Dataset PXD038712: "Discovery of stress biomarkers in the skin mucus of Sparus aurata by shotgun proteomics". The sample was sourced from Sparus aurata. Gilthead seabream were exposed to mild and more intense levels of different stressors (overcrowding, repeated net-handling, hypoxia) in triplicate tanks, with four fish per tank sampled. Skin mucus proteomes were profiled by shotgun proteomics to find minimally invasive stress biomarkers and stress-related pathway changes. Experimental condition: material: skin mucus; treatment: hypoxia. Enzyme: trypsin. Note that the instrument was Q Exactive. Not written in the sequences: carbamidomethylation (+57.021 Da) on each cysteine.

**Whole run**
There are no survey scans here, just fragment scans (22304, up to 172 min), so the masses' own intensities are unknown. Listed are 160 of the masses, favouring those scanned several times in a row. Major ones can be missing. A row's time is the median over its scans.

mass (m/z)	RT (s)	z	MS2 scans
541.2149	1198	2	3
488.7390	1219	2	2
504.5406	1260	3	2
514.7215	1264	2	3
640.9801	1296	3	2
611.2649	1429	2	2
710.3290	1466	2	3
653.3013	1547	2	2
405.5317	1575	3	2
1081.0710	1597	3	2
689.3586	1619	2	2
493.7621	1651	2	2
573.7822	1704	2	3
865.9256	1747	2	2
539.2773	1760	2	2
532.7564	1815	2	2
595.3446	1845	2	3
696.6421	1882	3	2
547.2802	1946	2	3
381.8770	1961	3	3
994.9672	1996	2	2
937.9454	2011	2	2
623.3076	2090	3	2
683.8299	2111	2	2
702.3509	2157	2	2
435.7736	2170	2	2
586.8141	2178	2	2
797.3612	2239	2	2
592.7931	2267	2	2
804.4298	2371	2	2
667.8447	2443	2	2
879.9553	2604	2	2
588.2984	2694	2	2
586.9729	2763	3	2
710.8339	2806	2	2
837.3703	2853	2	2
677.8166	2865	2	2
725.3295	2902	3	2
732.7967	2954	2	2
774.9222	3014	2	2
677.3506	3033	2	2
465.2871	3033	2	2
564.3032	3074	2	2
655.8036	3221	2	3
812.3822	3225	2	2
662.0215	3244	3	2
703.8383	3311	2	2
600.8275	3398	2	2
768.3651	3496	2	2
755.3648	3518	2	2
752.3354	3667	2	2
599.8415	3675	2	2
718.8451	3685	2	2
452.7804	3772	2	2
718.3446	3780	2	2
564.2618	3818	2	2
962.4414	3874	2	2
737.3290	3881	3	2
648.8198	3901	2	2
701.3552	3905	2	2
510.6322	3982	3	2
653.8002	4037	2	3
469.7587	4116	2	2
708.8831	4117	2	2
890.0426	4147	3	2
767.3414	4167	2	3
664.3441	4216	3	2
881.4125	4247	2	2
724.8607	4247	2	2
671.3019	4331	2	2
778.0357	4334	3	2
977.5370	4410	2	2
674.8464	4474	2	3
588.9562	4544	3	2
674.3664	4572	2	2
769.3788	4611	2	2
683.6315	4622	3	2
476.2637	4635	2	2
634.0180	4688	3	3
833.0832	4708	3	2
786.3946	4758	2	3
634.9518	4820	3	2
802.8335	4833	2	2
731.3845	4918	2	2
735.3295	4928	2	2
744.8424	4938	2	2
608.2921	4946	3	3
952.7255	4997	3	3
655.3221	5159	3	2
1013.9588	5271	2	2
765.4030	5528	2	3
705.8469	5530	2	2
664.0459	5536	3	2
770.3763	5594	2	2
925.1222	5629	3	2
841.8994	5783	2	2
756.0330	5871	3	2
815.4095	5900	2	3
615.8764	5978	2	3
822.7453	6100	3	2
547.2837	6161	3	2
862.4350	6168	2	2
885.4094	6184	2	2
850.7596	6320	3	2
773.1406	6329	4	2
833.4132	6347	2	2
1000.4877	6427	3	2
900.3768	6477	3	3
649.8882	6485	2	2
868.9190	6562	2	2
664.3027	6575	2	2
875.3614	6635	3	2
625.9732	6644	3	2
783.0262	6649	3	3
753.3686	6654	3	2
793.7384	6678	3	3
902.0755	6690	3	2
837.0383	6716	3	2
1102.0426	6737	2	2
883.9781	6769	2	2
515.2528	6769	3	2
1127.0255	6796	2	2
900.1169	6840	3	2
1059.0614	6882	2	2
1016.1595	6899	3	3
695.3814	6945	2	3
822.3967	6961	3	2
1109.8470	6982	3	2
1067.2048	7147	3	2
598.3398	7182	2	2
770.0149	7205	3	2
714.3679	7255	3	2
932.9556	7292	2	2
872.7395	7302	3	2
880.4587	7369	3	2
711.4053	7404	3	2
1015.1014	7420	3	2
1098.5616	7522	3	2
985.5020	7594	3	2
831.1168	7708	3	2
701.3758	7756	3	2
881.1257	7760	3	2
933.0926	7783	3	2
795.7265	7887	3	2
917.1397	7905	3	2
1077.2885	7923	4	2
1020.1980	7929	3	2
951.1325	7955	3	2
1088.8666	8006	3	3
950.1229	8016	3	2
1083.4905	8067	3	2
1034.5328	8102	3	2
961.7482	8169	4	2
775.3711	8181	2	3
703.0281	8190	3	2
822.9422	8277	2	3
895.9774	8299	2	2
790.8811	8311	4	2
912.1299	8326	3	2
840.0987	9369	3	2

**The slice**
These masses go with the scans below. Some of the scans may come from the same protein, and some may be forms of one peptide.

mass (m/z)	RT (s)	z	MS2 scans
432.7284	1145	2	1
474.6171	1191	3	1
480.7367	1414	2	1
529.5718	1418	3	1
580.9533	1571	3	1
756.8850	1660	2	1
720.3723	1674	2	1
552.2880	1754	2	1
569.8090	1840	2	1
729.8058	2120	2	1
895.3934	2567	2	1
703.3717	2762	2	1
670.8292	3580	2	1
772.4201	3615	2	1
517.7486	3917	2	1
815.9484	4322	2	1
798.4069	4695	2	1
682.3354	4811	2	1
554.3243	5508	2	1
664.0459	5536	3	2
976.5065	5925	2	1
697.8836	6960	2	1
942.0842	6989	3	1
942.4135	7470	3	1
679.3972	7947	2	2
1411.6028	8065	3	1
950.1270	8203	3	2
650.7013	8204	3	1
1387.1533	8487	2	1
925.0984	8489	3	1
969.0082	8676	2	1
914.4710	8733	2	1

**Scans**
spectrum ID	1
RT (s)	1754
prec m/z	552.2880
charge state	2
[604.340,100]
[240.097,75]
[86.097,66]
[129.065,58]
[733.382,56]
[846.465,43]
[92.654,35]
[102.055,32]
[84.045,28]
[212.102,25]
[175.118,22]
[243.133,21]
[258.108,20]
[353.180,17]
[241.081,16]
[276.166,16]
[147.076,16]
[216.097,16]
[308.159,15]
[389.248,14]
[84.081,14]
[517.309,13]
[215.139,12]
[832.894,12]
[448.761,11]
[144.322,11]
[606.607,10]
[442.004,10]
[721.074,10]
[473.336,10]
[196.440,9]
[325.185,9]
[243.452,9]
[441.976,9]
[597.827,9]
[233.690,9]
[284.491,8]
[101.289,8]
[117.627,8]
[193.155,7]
Sequence: EQLESQITR - 0.99
From: Kinectin 1 (KTN1, A0A671USY5)
Peak identities: y1 175.118; y2 276.166; y3 389.248; y4 517.309; y5 604.340; y6 733.382; y7 846.465; b2 258.108; b2-H2O 240.097; b2-NH3 241.081; b3-H2O 353.180; a1 102.055; int IT 215.139; int SQ 216.097; int LE 243.133; immonium E-H2O 84.045; immonium L/I 86.097

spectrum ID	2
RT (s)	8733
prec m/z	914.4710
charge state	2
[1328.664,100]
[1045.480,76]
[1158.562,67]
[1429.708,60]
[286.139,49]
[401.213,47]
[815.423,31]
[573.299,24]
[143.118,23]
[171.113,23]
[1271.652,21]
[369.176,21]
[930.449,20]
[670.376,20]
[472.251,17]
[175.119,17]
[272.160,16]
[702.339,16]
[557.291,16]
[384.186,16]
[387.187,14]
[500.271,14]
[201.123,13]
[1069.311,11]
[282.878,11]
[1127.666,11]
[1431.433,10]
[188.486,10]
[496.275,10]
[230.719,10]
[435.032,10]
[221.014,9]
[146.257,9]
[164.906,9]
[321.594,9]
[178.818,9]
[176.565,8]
Sequence: GLDITGLLDDLETAPER - 0.99
From: Aspartate aminotransferase (GOT1, A0A671WT87)
Peak identities: y1 175.119; y3 401.213; y4 472.251; y5 573.299; y6 702.339; y7 815.423; y8 930.449; y9 1045.480; y10 1158.562; y11 1271.652; y12 1328.664; y13 1429.708; b2 171.113; b3 286.139; b5 500.271; b6 557.291; b7 670.376; y3-NH3 384.186; a2 143.118; int ITG 272.160; int DITG 387.187

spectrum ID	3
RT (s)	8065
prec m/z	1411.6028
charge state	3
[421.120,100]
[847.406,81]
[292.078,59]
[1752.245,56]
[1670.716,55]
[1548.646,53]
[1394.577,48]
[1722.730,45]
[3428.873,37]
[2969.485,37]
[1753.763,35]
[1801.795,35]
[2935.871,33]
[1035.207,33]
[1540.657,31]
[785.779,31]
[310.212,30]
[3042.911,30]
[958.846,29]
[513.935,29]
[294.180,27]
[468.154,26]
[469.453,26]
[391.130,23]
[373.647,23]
Sequence: CMEPIVYGSVLDN[Deamidated]SMFCAGHLQGGVDSCQGDSGGPLTCR - 0.30; else CMEPIVYGSVLDNSMFCAGHLQ[Deamidated]GGVDSCQGDSGGPLTCR - 0.05
From: trypsin (LOC115596837, A0A671WY39), if the peptide is right
Peak identities for the leading candidate: y8 847.406; y13 1394.577; y17 1722.730; y32^2 1670.716; y33^2 1752.245; y34^2 1801.795; b2 292.078; b3 421.120; y29-NH3^2 1540.657; b14-H2O 1548.646; int PIV 310.212

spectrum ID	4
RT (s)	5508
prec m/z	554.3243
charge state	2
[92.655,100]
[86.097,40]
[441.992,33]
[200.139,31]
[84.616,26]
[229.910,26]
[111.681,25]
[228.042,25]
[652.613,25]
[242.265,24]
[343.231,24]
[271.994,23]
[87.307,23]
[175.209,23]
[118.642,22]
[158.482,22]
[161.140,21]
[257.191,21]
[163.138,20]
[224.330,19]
Sequence: AKGHGKWPVK - 0.60
From: Tyrosine-protein kinase (SYK, A0A671Y1Q4), if the peptide is right
Peak identities: y3 343.231; b2 200.139

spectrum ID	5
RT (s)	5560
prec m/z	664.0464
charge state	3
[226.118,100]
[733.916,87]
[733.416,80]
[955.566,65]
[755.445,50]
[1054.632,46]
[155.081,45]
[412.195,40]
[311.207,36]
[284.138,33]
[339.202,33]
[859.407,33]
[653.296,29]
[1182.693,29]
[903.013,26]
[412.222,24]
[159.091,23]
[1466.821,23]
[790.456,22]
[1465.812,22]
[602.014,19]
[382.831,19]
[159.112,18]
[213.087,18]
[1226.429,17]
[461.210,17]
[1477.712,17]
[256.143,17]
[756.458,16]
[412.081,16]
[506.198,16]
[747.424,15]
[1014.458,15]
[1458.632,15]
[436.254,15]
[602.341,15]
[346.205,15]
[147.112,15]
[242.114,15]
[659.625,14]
Sequence: VSPGAIPWQVSIQVRPQK - 0.90
From: trypsin (LOC115596837, A0A671WY39)
Peak identities: y1 147.112; y6 755.445; y8 955.566; y9 1054.632; y10 1182.693; y12 1465.812; y12^2 733.416; y16^3 602.014; b5 412.222; a2 159.112; int PGA 226.118; int SPG 242.114; int PGAI 339.202; int PWQ 412.195; int PGAIP 436.254; immonium W 159.091; y12^2+i 733.916; y12+i 1466.821

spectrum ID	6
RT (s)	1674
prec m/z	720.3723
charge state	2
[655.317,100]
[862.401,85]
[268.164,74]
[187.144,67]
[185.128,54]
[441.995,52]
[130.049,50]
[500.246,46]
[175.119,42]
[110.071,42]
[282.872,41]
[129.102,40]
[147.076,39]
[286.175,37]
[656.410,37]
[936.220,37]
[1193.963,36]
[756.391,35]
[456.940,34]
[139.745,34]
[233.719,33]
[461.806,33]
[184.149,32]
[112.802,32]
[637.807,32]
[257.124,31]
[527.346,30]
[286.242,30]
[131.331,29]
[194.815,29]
Sequence: unassigned

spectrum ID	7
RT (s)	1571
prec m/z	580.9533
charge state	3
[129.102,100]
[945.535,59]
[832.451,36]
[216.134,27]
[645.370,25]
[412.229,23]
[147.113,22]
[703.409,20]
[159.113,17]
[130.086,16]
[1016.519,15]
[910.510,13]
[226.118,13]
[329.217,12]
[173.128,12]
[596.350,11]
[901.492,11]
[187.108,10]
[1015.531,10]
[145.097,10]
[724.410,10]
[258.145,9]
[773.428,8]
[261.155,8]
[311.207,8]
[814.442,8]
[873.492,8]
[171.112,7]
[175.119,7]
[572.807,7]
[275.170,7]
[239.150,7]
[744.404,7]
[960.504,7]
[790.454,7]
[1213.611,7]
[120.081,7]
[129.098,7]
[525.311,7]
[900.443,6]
Sequence: VSGGGGGGGGGMSVQAIHQK - 0.90
From: Desmoplakin (DSP, A0A671Y523)
Peak identities: y1 147.113; y2 275.170; y3 412.229; y4 525.311; y5 596.350; y6 724.410; y8 910.510; b2 187.108; y1-H2O 129.102; y1-NH3 130.086; y2-NH3 258.145; b3-H2O 226.118; a2 159.113; a3 216.134

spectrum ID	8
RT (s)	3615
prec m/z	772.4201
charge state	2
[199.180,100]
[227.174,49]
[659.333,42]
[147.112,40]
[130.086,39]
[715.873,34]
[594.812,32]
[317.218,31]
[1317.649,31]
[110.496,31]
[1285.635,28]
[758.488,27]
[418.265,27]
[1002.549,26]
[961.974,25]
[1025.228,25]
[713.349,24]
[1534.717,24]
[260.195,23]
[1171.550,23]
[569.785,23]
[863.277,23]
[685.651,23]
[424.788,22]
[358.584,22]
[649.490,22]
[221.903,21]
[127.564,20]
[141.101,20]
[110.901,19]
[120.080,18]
Sequence: LLEGEEDRLATGIK - 0.99
From: Keratin, type II cytoskeletal 8-like (LOC115583920, A0A671XHD7) (or a close relative)
Peak identities: y1 147.112; y2 260.195; y3 317.218; y4 418.265; y7 758.488; y9 1002.549; y11^2 594.812; y12 1317.649; y12^2 659.333; y13^2 715.873; b2 227.174; y1-NH3 130.086; a2 199.180

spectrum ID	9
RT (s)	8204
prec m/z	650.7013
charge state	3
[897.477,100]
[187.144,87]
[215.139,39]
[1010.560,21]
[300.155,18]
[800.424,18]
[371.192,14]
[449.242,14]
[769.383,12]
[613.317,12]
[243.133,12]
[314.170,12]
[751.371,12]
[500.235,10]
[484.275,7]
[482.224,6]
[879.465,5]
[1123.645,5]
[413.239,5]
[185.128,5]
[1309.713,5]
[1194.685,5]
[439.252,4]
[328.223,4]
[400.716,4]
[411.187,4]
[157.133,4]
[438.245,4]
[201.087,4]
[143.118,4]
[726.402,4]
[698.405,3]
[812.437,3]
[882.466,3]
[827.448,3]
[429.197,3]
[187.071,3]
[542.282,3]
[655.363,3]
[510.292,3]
Sequence: TLLEALDAILPPSRPTDK - 0.90
From: Elongation factor 1-alpha (LOC115578801, A0A671YTW0)
Peak identities: y7 800.424; y7^2 400.716; y8 897.477; y8^2 449.242; y9 1010.560; y10 1123.645; y11 1194.685; y12 1309.713; y12^2 655.363; b2 215.139; b3 328.223; b8 827.448; y8-H2O 879.465; b4-H2O 439.252; b5-H2O 510.292; a2 187.144; int AL-CO 157.133; int AL 185.128; int DA 187.071; int EA 201.087; int LE 243.133; int ALD 300.155; int LEA 314.170; int ALDA 371.192; int LDAI 413.239; int EALD 429.197; int PPSR 438.245

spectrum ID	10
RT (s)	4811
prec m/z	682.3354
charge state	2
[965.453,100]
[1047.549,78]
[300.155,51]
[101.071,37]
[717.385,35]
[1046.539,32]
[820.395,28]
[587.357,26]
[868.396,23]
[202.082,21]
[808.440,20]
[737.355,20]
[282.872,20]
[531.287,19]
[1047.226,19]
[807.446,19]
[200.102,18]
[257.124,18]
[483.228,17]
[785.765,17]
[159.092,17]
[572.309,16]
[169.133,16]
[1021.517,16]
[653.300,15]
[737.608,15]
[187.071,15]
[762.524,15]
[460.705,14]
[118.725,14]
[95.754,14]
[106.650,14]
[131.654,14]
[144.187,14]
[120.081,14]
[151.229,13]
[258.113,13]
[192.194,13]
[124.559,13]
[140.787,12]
Sequence: ADIVPMTAENFR - 0.90
From: Peptidyl-prolyl cis-trans isomerase E (PPIE, A0A671WE47)
Peak identities: y6 737.355; y7 868.396; y8 965.453; y8^2 483.228; b2 187.071; b3 300.155; immonium F 120.081

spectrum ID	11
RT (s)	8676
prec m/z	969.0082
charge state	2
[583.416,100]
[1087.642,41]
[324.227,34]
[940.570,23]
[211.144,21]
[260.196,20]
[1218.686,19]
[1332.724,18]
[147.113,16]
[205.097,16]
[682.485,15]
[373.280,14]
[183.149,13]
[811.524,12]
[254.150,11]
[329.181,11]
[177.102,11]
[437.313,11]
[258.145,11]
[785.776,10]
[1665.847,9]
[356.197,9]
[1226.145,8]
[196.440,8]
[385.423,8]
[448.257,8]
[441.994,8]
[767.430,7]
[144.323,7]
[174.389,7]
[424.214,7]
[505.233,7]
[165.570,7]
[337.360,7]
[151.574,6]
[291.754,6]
Sequence: ASIGFENMFEEVPIIIK - 0.99
From: Eukaryotic translation initiation factor 3 subunit H (EIF3H, A0A671X900)
Peak identities: y1 147.113; y2 260.196; y3 373.280; y5 583.416; y6 682.485; y7 811.524; y8 940.570; y9 1087.642; y10 1218.686; y11 1332.724; y14 1665.847; b4 329.181; b3-H2O 254.150; int GF-CO 177.102; int PI-CO 183.149; int GF 205.097; int PI 211.144; int SIG 258.145; int PII 324.227; int PIII 437.313

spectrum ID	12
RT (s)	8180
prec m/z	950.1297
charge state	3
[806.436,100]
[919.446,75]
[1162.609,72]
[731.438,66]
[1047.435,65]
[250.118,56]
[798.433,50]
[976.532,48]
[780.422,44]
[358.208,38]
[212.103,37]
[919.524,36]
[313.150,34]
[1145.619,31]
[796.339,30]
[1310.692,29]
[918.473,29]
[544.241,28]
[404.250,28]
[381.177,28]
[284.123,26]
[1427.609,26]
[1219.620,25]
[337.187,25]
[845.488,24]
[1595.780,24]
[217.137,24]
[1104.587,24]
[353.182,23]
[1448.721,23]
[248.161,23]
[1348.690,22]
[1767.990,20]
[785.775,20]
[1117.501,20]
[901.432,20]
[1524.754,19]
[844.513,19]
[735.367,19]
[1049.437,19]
Sequence: EVCTHFCLPPGEYLIIPSTFEPNK - 0.90
From: Calpain-2 catalytic subunit (LOC115597147, A0A671YMV5)
Peak identities: y3 358.208; y6 735.367; y8 919.446; y10 1145.619; b8 1047.435; b12 1427.609; y8-H2O 901.432

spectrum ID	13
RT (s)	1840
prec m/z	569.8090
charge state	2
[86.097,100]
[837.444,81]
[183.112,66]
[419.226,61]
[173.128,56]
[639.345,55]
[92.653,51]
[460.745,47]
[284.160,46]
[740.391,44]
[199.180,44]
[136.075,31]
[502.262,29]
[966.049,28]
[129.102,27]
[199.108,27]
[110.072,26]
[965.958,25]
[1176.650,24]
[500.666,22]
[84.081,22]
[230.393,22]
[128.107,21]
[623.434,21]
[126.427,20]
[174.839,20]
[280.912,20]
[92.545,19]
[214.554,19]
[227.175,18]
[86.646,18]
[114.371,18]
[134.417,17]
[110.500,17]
Sequence: VTTPTTTVYR - 0.90
From: threonine--tRNA ligase (TARS1, A0A671XGP8)
Peak identities: y5 639.345; y6 740.391; y7 837.444; y7^2 419.226; y8-H2O^2 460.745; b2-H2O 183.112; b3-H2O 284.160; a2 173.128; int TP 199.108; immonium Y 136.075

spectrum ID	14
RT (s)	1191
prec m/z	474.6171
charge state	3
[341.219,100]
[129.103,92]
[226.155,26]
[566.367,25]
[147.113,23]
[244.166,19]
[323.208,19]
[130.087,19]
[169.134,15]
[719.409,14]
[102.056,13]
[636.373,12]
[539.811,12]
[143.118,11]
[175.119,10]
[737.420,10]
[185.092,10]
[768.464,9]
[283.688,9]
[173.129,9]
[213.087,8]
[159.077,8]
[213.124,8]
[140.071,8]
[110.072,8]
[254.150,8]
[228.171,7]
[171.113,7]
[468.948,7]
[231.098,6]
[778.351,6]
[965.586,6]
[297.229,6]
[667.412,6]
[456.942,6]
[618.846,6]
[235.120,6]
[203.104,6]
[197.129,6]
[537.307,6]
Sequence: ETVKPVTTPKPPK - 0.99
From: Desmoplakin (DSP, A0A671Y523)
Peak identities: y1 147.113; y2 244.166; y3 341.219; y3^2 171.113; y5 566.367; y5^2 283.688; y6 667.412; y7 768.464; b2 231.098; y1-H2O 129.103; y1-NH3 130.087; y2-H2O 226.155; y3-H2O 323.208; b2-H2O 213.087; b5-H2O 537.307; b6-H2O 636.373; b7-H2O 737.420; a1 102.056; a2 203.104; int PV-CO 169.134; int PV 197.129; int VK 228.171

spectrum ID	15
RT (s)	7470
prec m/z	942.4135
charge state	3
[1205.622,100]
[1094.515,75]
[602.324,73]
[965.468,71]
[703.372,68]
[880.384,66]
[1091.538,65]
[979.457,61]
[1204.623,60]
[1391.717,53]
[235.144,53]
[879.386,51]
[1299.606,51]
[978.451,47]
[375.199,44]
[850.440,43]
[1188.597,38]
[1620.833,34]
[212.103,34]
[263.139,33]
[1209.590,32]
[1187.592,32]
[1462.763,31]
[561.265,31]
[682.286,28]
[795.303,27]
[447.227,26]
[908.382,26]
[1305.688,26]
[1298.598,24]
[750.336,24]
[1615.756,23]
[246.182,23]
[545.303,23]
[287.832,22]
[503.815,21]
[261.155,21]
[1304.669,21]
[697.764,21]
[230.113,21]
Sequence: VN[Deamidated]GCYEALSGGSTTEGFEDFTGGIAER - 0.85
From: Calpain-2 catalytic subunit (LOC115597147, A0A671YMV5)
Peak identities: y3 375.199; y5 545.303; y6 602.324; y7 703.372; y8 850.440; y9 965.468; y10 1094.515; y12 1298.598; b7 795.303; b8 908.382; a8 880.384

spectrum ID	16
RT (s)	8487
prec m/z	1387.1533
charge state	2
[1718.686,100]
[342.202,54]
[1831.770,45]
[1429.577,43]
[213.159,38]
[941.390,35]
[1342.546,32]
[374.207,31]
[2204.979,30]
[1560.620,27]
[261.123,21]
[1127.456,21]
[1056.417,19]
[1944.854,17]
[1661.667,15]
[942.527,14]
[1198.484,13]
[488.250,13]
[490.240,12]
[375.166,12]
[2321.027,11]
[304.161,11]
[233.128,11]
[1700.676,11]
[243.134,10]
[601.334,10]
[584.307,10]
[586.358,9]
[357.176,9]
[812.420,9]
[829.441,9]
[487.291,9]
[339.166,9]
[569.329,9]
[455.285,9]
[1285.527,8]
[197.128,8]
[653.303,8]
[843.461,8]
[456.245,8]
Sequence: VIEINPYLLGTMSGSAADCQYWER - 0.99
From: Proteasome subunit beta (PSMB8, A0A671XE65)
Peak identities: y2 304.161; y3 490.240; y4 653.303; y6 941.390; y7 1056.417; y8 1127.456; y9 1198.484; y10 1285.527; y11 1342.546; y12 1429.577; y13 1560.620; y14 1661.667; y15 1718.686; y16 1831.770; y17 1944.854; y19 2204.979; b2 213.159; b3 342.202; b4 455.285; b5 569.329; b7 829.441; b8 942.527; y15-H2O 1700.676; b7-NH3 812.420; int PY-CO 233.128; int IE 243.134; int PY 261.123; int EIN-H2O 339.166; int EIN 357.176; int PYL 374.207; int NPY 375.166; int PYLL 487.291; int INPY 488.250

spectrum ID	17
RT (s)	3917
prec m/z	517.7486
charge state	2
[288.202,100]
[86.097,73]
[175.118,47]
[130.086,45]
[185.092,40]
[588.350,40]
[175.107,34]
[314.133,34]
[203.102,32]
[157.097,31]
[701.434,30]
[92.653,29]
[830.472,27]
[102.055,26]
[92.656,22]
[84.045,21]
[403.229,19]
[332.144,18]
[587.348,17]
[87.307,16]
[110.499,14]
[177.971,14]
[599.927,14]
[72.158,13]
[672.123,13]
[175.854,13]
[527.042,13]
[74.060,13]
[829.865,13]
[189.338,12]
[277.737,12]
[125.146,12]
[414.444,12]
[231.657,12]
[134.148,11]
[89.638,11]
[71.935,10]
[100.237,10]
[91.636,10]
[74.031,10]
Sequence: TDPNGDFIR - 0.85
From: Cryptochrome circadian regulator 3a (A0A671U3R2)
Peak identities: y1 175.118; y2 288.202; b3 314.133; a1 74.060; immonium L/I 86.097

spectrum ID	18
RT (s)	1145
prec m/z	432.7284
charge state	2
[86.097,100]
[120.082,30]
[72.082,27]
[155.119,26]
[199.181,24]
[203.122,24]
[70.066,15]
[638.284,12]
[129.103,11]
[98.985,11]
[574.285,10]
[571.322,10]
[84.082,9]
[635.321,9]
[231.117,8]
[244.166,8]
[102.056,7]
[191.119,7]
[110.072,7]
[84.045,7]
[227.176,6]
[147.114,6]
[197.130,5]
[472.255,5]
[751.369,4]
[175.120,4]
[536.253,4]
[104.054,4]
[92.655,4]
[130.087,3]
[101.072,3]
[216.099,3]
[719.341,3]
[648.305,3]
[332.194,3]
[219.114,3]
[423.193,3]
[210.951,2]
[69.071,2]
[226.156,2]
Sequence: ILSQM[Oxidation]EK - 0.60
From: Aspartate aminotransferase (GOT1, A0A671WT87), if the peptide is right
Peak identities: y1 147.114; y3 423.193; y5 638.284; y6 751.369; b2 227.176; y1-H2O 129.103; y1-NH3 130.087; y5-CH4SO 574.285; a2 199.181; immonium E-H2O 84.045; immonium K-NH3 84.082; immonium L/I 86.097; immonium Q 101.072; immonium E 102.056; immonium M 104.054

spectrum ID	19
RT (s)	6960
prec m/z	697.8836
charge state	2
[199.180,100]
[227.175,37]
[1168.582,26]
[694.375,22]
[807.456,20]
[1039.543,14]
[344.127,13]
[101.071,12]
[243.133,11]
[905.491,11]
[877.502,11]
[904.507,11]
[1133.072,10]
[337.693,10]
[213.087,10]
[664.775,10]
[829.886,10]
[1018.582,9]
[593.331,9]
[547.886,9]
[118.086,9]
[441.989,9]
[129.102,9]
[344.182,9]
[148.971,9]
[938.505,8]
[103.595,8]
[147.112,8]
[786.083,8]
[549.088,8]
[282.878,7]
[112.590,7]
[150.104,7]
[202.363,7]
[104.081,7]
Sequence: IIETMITDAFLK - 0.99
From: HD domain-containing protein (LOC115585100, A0A671W541)
Peak identities: y1 147.112; y5 593.331; y6 694.375; y7 807.456; y8 938.505; y9 1039.543; y10 1168.582; b2 227.175; y1-H2O 129.102; a2 199.180; int IE 243.133; int IET 344.182

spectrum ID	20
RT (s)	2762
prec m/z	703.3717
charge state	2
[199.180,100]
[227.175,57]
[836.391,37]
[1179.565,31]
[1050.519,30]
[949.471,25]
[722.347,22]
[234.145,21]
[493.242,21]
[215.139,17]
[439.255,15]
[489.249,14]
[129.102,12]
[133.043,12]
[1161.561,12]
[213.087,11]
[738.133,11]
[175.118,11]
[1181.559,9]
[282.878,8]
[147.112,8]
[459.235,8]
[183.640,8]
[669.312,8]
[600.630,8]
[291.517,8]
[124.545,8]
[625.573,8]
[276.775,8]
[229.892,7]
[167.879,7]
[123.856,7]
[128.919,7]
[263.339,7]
Sequence: IIETINTQMQSK - 0.99
From: Prefoldin subunit 2 (PFDN2, A0A671VI89)
Peak identities: y1 147.112; y2 234.145; y4 493.242; y6 722.347; y7 836.391; y8 949.471; y9 1050.519; y10 1179.565; b2 227.175; y1-H2O 129.102; y10-H2O 1161.561; b4-H2O 439.255; a2 199.180; int TI 215.139

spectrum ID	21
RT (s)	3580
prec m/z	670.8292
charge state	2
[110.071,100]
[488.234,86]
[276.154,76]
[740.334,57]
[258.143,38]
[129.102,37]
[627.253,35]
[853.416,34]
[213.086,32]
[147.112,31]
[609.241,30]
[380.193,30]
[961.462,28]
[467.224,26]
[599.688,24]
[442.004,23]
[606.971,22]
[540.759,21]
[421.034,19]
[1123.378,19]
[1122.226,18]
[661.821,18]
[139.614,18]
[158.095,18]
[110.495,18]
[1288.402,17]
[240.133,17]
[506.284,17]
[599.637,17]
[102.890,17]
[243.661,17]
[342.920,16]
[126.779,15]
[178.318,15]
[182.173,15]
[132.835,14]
Sequence: [Acetyl]-SIHSCILPDEK - 0.99
From: START domain-containing protein 10 (stard14, A0A671UNT3)
Peak identities: y1 147.112; y2 276.154; y4 488.234; y8 961.462; b3 380.193; b4 467.224; b5 627.253; b6 740.334; b7 853.416; y1-H2O 129.102; y2-H2O 258.143; y9-H2O^2 540.759; b5-H2O 609.241; prec-H2O^2 661.821; int PD 213.086; immonium H 110.071

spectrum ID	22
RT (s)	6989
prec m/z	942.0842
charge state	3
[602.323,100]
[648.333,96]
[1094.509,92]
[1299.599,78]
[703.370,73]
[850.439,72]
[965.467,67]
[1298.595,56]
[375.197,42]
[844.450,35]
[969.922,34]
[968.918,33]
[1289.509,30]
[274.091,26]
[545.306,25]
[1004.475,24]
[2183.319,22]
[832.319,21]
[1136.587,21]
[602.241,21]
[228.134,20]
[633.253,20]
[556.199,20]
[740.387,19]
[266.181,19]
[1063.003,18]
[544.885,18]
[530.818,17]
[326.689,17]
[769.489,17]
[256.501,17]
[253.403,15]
Against scan 15, this peptide measures about 0.99 Da lighter. Recurring here: that scan's y3, y5, y6, y7, y8, y9, y10 and y12.
Sequence: VNGCYEALSGGSTTEGFEDFTGGIAER - 0.90
From: Calpain-2 catalytic subunit (LOC115597147, A0A671YMV5)
Peak identities: y3 375.197; y5 545.306; y6 602.323; y7 703.370; y8 850.439; y9 965.467; y10 1094.509; y12 1298.595; int GGI 228.134; y12+i 1299.599

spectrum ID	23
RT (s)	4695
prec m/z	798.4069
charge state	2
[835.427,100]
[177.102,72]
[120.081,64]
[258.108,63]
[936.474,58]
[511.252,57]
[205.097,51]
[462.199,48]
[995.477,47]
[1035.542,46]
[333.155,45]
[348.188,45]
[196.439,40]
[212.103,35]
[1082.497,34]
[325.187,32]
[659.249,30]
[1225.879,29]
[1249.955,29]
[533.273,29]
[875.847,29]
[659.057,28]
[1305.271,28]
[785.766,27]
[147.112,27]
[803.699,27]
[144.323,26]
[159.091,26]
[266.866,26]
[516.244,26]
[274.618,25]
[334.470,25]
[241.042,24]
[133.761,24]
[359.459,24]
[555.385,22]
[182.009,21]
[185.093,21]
Sequence: GFQEVVTPNIYNSK - 0.99
From: threonine--tRNA ligase (TARS1, A0A671XGP8)
Peak identities: y1 147.112; y3 348.188; y4 511.252; y7 835.427; y8 936.474; y9 1035.542; b2 205.097; b3 333.155; b4 462.199; a2 177.102; int PN 212.103; int QE 258.108; int PNI 325.187; immonium F 120.081

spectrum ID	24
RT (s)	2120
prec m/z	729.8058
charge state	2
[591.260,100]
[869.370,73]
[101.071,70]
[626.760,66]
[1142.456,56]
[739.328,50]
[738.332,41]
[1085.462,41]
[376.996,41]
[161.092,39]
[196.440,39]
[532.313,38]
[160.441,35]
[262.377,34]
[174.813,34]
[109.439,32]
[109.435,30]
Sequence: TSQGSEMFGEEEK - 0.90
From: Desmoplakin (DSP, A0A671Y523)
Peak identities: y5 591.260; y6 738.332; y7 869.370; y9 1085.462; y10 1142.456; y11-H2O^2 626.760; a2 161.092; immonium Q 101.071

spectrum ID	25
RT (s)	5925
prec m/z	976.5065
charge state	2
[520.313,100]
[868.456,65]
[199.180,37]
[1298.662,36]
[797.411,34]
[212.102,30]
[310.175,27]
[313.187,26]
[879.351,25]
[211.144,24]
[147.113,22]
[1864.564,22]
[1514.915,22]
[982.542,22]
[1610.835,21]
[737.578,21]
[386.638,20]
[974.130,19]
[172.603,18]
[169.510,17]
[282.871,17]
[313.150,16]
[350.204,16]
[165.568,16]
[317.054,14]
Sequence: LLDPNTSTEIANYPIYK - 0.90
From: Rab GTPase-activating protein 1 (RABGAP1, A0A671XC48)
Peak identities: y1 147.113; y2 310.175; y4 520.313; y6 797.411; y7 868.456; y11 1298.662; a2 199.180; int PI 211.144; int PN 212.102; int PNT 313.150

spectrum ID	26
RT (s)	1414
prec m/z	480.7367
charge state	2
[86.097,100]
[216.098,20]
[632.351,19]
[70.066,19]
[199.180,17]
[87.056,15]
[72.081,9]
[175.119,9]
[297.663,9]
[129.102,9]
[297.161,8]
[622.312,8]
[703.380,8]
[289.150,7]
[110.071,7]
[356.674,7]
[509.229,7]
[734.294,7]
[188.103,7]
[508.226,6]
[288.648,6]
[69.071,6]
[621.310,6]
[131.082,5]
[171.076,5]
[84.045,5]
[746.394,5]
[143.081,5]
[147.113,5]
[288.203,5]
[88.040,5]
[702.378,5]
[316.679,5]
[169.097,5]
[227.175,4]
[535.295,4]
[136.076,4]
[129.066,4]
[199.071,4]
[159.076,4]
Compared with scan 8, the neutral mass is about 583.37 Da lighter. The peaks in common include scan 8's b2. Moved by the same mass: scan 8's y7 to 175.119 (y1 here), y12 to 734.294 (y6 here).
Sequence: LLEGEEDR - 0.70
From: Keratin, type II cytoskeletal 8-like (LOC115583920, A0A671XHD7) (or a close relative), if the peptide is right
Peak identities: y1 175.119; y6 734.294; b2 227.175; a2 199.180; immonium E-H2O 84.045; immonium L/I 86.097; immonium D 88.040

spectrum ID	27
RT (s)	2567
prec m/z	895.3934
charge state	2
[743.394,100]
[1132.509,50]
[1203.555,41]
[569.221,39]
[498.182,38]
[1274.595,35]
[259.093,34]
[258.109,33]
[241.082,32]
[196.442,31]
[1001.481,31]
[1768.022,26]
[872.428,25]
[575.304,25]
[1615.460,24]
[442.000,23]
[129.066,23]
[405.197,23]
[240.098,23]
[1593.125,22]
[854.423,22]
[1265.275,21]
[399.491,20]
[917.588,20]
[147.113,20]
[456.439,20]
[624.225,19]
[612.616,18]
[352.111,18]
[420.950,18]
Sequence: EEEQAAMEEPAAVEEK - 0.99
From: Keratin, type II cytoskeletal 8-like (LOC115583920, A0A671XHD7) (or a close relative)
Peak identities: y1 147.113; y3 405.197; y5 575.304; y7 743.394; y8 872.428; y9 1001.481; y10 1132.509; y11 1203.555; y12 1274.595; b2 259.093; y8-H2O 854.423; b2-H2O 241.082; b4-H2O 498.182; b5-H2O 569.221; int EQ-H2O 240.098; int EQ 258.109

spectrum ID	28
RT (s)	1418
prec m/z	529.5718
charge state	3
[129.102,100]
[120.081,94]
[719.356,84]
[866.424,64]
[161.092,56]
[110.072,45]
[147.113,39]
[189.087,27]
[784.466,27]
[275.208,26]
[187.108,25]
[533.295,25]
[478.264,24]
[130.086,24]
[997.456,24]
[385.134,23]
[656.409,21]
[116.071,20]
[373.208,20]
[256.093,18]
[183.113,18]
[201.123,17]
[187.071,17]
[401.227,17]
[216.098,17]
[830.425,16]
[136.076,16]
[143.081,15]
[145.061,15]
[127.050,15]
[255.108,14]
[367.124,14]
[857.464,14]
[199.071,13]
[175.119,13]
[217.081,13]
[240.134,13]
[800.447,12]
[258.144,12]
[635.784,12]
Against scan 24, the neutral mass is about 128.10 Da heavier. Moved by the same mass: scan 24's y5 to 719.356 (y6 here), y6 to 866.424 (y7 here), y7 to 997.456 (y8 here).
Sequence: TSQGSEMFGEEEKK - 0.99
From: Desmoplakin (DSP, A0A671Y523)
Peak identities: y1 147.113; y2 275.208; y4 533.295; y6 719.356; y7 866.424; y8 997.456; y11^2 635.784; b2 189.087; y1-H2O 129.102; y1-NH3 130.086; y4-H2O^2 258.144; a2 161.092; int GS-H2O 127.050; int GS 145.061; int GE 187.071; int SE-H2O 199.071; int SQ 216.098; int SE 217.081; immonium F 120.081

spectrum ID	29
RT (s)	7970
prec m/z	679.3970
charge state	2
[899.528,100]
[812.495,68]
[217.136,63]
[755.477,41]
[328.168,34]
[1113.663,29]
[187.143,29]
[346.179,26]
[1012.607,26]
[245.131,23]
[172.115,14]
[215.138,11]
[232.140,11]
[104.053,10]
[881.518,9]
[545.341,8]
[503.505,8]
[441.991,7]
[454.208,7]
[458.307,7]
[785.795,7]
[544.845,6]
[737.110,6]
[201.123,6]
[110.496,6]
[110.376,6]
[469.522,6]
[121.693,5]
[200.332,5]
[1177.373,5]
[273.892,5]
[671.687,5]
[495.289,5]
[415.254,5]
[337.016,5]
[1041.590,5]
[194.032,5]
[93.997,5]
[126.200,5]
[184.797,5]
Sequence: MLTLSGPLSIIGR - 0.99
From: Superoxide dismutase [Cu-Zn] (Cu-Zn-SOD, M9NZV8)
Peak identities: y2 232.140; y4 458.307; y5 545.341; y7 755.477; y8 812.495; y9 899.528; y10 1012.607; y11 1113.663; b2 245.131; b3 346.179; y9-H2O 881.518; b3-H2O 328.168; a2 217.136; int LT-CO 187.143; int LS 201.123; int LT 215.138; int LTLS 415.254; immonium M 104.053

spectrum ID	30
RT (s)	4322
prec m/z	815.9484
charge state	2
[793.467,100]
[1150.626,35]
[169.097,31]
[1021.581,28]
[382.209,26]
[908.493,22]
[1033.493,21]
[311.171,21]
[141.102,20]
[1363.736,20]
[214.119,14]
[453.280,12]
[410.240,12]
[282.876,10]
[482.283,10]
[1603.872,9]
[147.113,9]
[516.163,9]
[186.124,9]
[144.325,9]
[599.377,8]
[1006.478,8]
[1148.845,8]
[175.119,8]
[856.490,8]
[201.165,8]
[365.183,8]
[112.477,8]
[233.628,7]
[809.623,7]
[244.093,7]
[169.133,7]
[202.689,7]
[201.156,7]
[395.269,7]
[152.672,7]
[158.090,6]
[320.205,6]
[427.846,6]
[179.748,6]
Sequence: APVNVEIDPTIHGIR - 0.99
From: Keratin, type II cytoskeletal 8-like (LOC115583920, A0A671XHD7) (or a close relative)
Peak identities: y1 175.119; y4 482.283; y7 793.467; y8 908.493; y9 1021.581; y10 1150.626; y12 1363.736; b2 169.097; b4 382.209; y1-NH3 158.090; b4-NH3 365.183; a2 141.102; int VN-CO 186.124; int VN 214.119; int PVN 311.171; int PVNV 410.240

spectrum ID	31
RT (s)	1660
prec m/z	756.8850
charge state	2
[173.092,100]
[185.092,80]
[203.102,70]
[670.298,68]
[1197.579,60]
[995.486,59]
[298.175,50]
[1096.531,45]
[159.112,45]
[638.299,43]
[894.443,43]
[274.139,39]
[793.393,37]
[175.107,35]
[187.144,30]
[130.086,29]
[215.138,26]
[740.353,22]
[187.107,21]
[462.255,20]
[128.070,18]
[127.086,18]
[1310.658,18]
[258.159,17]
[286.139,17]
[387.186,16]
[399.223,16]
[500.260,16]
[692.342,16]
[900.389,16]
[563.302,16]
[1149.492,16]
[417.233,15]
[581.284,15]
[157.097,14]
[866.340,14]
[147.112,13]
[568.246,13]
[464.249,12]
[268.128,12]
Sequence: TTITTTTTETSEVK - 0.75
Peak identities: y1 147.112; y4 462.255; y5 563.302; y6 692.342; y7 793.393; y8 894.443; y9 995.486; y10 1096.531; y11 1197.579; y12 1310.658; b2 203.102; b4 417.233; y1-NH3 130.086; b2-H2O 185.092; b3-H2O 298.175; b4-H2O 399.223; a2 175.107; int TI-CO 187.144; int TI 215.138

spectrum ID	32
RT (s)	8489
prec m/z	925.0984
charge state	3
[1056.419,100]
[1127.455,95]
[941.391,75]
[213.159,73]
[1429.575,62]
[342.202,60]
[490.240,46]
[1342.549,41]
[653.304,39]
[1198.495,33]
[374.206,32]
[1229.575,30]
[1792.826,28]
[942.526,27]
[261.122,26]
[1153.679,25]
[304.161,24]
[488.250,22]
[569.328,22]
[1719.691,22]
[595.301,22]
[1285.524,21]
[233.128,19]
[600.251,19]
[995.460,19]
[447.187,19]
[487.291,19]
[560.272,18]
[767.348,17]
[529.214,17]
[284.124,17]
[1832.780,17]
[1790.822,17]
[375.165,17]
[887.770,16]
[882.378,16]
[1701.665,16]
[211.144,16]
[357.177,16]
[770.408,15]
Same neutral mass as scan 16, at another charge and at about the same time. The peaks in common include scan 16's y4, y6, y7, y8, y9, y10, y11 and y12.
Sequence: VIEINPYLLGTMSGSAADCQYWER - 0.90
From: Proteasome subunit beta (PSMB8, A0A671XE65)
Peak identities: y2 304.161; y3 490.240; y4 653.304; y6 941.391; y7 1056.419; y8 1127.455; y9 1198.495; y10 1285.524; y11 1342.549; y12 1429.575; b2 213.159; b3 342.202; b5 569.328; b8 942.526; y15-NH3 1701.665; int PY-CO 233.128; int PY 261.122; int EIN 357.177; int PYL 374.206; int NPY 375.165; int PYLL 487.291; int INPY 488.250

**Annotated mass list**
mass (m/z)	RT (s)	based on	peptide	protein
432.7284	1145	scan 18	ILSQM[Oxidation]EK (uncertain)	GOT1, if the peptide is right
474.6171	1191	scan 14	ETVKPVTTPKPPK	DSP
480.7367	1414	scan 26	LLEGEEDR (uncertain)	Keratin, type II cytoskeletal 8-like (A0A671XHD7) (or a close relative), if the peptide is right
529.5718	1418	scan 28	TSQGSEMFGEEEKK	DSP
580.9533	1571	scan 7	VSGGGGGGGGGMSVQAIHQK	DSP
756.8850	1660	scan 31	TTITTTTTETSEVK (uncertain)	-
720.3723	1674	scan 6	unknown	-
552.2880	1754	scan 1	EQLESQITR	KTN1
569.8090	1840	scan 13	VTTPTTTVYR	TARS1
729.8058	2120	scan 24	TSQGSEMFGEEEK	DSP
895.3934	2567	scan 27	EEEQAAMEEPAAVEEK	Keratin, type II cytoskeletal 8-like (A0A671XHD7) (or a close relative)
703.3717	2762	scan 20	IIETINTQMQSK	PFDN2
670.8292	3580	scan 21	[Acetyl]-SIHSCILPDEK	stard14
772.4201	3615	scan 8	LLEGEEDRLATGIK	Keratin, type II cytoskeletal 8-like (A0A671XHD7) (or a close relative)
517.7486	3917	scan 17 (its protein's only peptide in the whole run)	TDPNGDFIR	Cryptochrome circadian regulator 3a (A0A671U3R2) (rests on one peptide)
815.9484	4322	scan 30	APVNVEIDPTIHGIR	Keratin, type II cytoskeletal 8-like (A0A671XHD7) (or a close relative)
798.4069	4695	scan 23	GFQEVVTPNIYNSK	TARS1
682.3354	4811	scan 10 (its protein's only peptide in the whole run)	ADIVPMTAENFR	PPIE (rests on one peptide)
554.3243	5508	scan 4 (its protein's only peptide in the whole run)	AKGHGKWPVK (uncertain)	SYK, if the peptide is right (rests on one peptide)
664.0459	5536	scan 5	VSPGAIPWQVSIQVRPQK	trypsin (A0A671WY39)
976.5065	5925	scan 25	LLDPNTSTEIANYPIYK	RABGAP1
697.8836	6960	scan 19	IIETMITDAFLK	HD domain-containing protein (A0A671W541)
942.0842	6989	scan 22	VNGCYEALSGGSTTEGFEDFTGGIAER	Calpain-2 catalytic subunit (A0A671YMV5)
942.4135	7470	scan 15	VN[Deamidated]GCYEALSGGSTTEGFEDFTGGIAER	Calpain-2 catalytic subunit (A0A671YMV5)
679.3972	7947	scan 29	MLTLSGPLSIIGR	Cu-Zn-SOD
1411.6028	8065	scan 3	CMEPIVYGSVLDN[Deamidated]SMFCAGHLQGGVDSCQGDSGGPLTCR (only a guess)	trypsin (A0A671WY39), if the peptide is right
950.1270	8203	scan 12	EVCTHFCLPPGEYLIIPSTFEPNK	Calpain-2 catalytic subunit (A0A671YMV5)
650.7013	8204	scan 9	TLLEALDAILPPSRPTDK	Elongation factor 1-alpha (A0A671YTW0)
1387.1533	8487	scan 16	VIEINPYLLGTMSGSAADCQYWER	PSMB8
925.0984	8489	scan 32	VIEINPYLLGTMSGSAADCQYWER	PSMB8
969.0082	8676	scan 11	ASIGFENMFEEVPIIIK	EIF3H
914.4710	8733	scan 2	GLDITGLLDDLETAPER	GOT1

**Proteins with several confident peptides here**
- Scans 7, 14, 24 and 28: 4 peptides of Desmoplakin (DSP, A0A671Y523). These scans cover residues 68-87, 594-607 and 648-660 of its 2715 residues.
- Scans 8, 27 and 30: 3 peptides of Keratin, type II cytoskeletal 8-like (LOC115583920, A0A671XHD7). These scans cover residues 143-157, 463-476 and 583-598 of its 613 residues. Scan 26 may belong here too.
- Scans 12, 15 and 22: 2 peptides of Calpain-2 catalytic subunit (LOC115597147, A0A671YMV5). These scans cover residues 188-214 and 470-493 of its 700 residues.
- Scans 13 and 23: 2 peptides of threonine--tRNA ligase (TARS1, A0A671XGP8). These scans cover residues 243-252 and 367-380 of its 722 residues.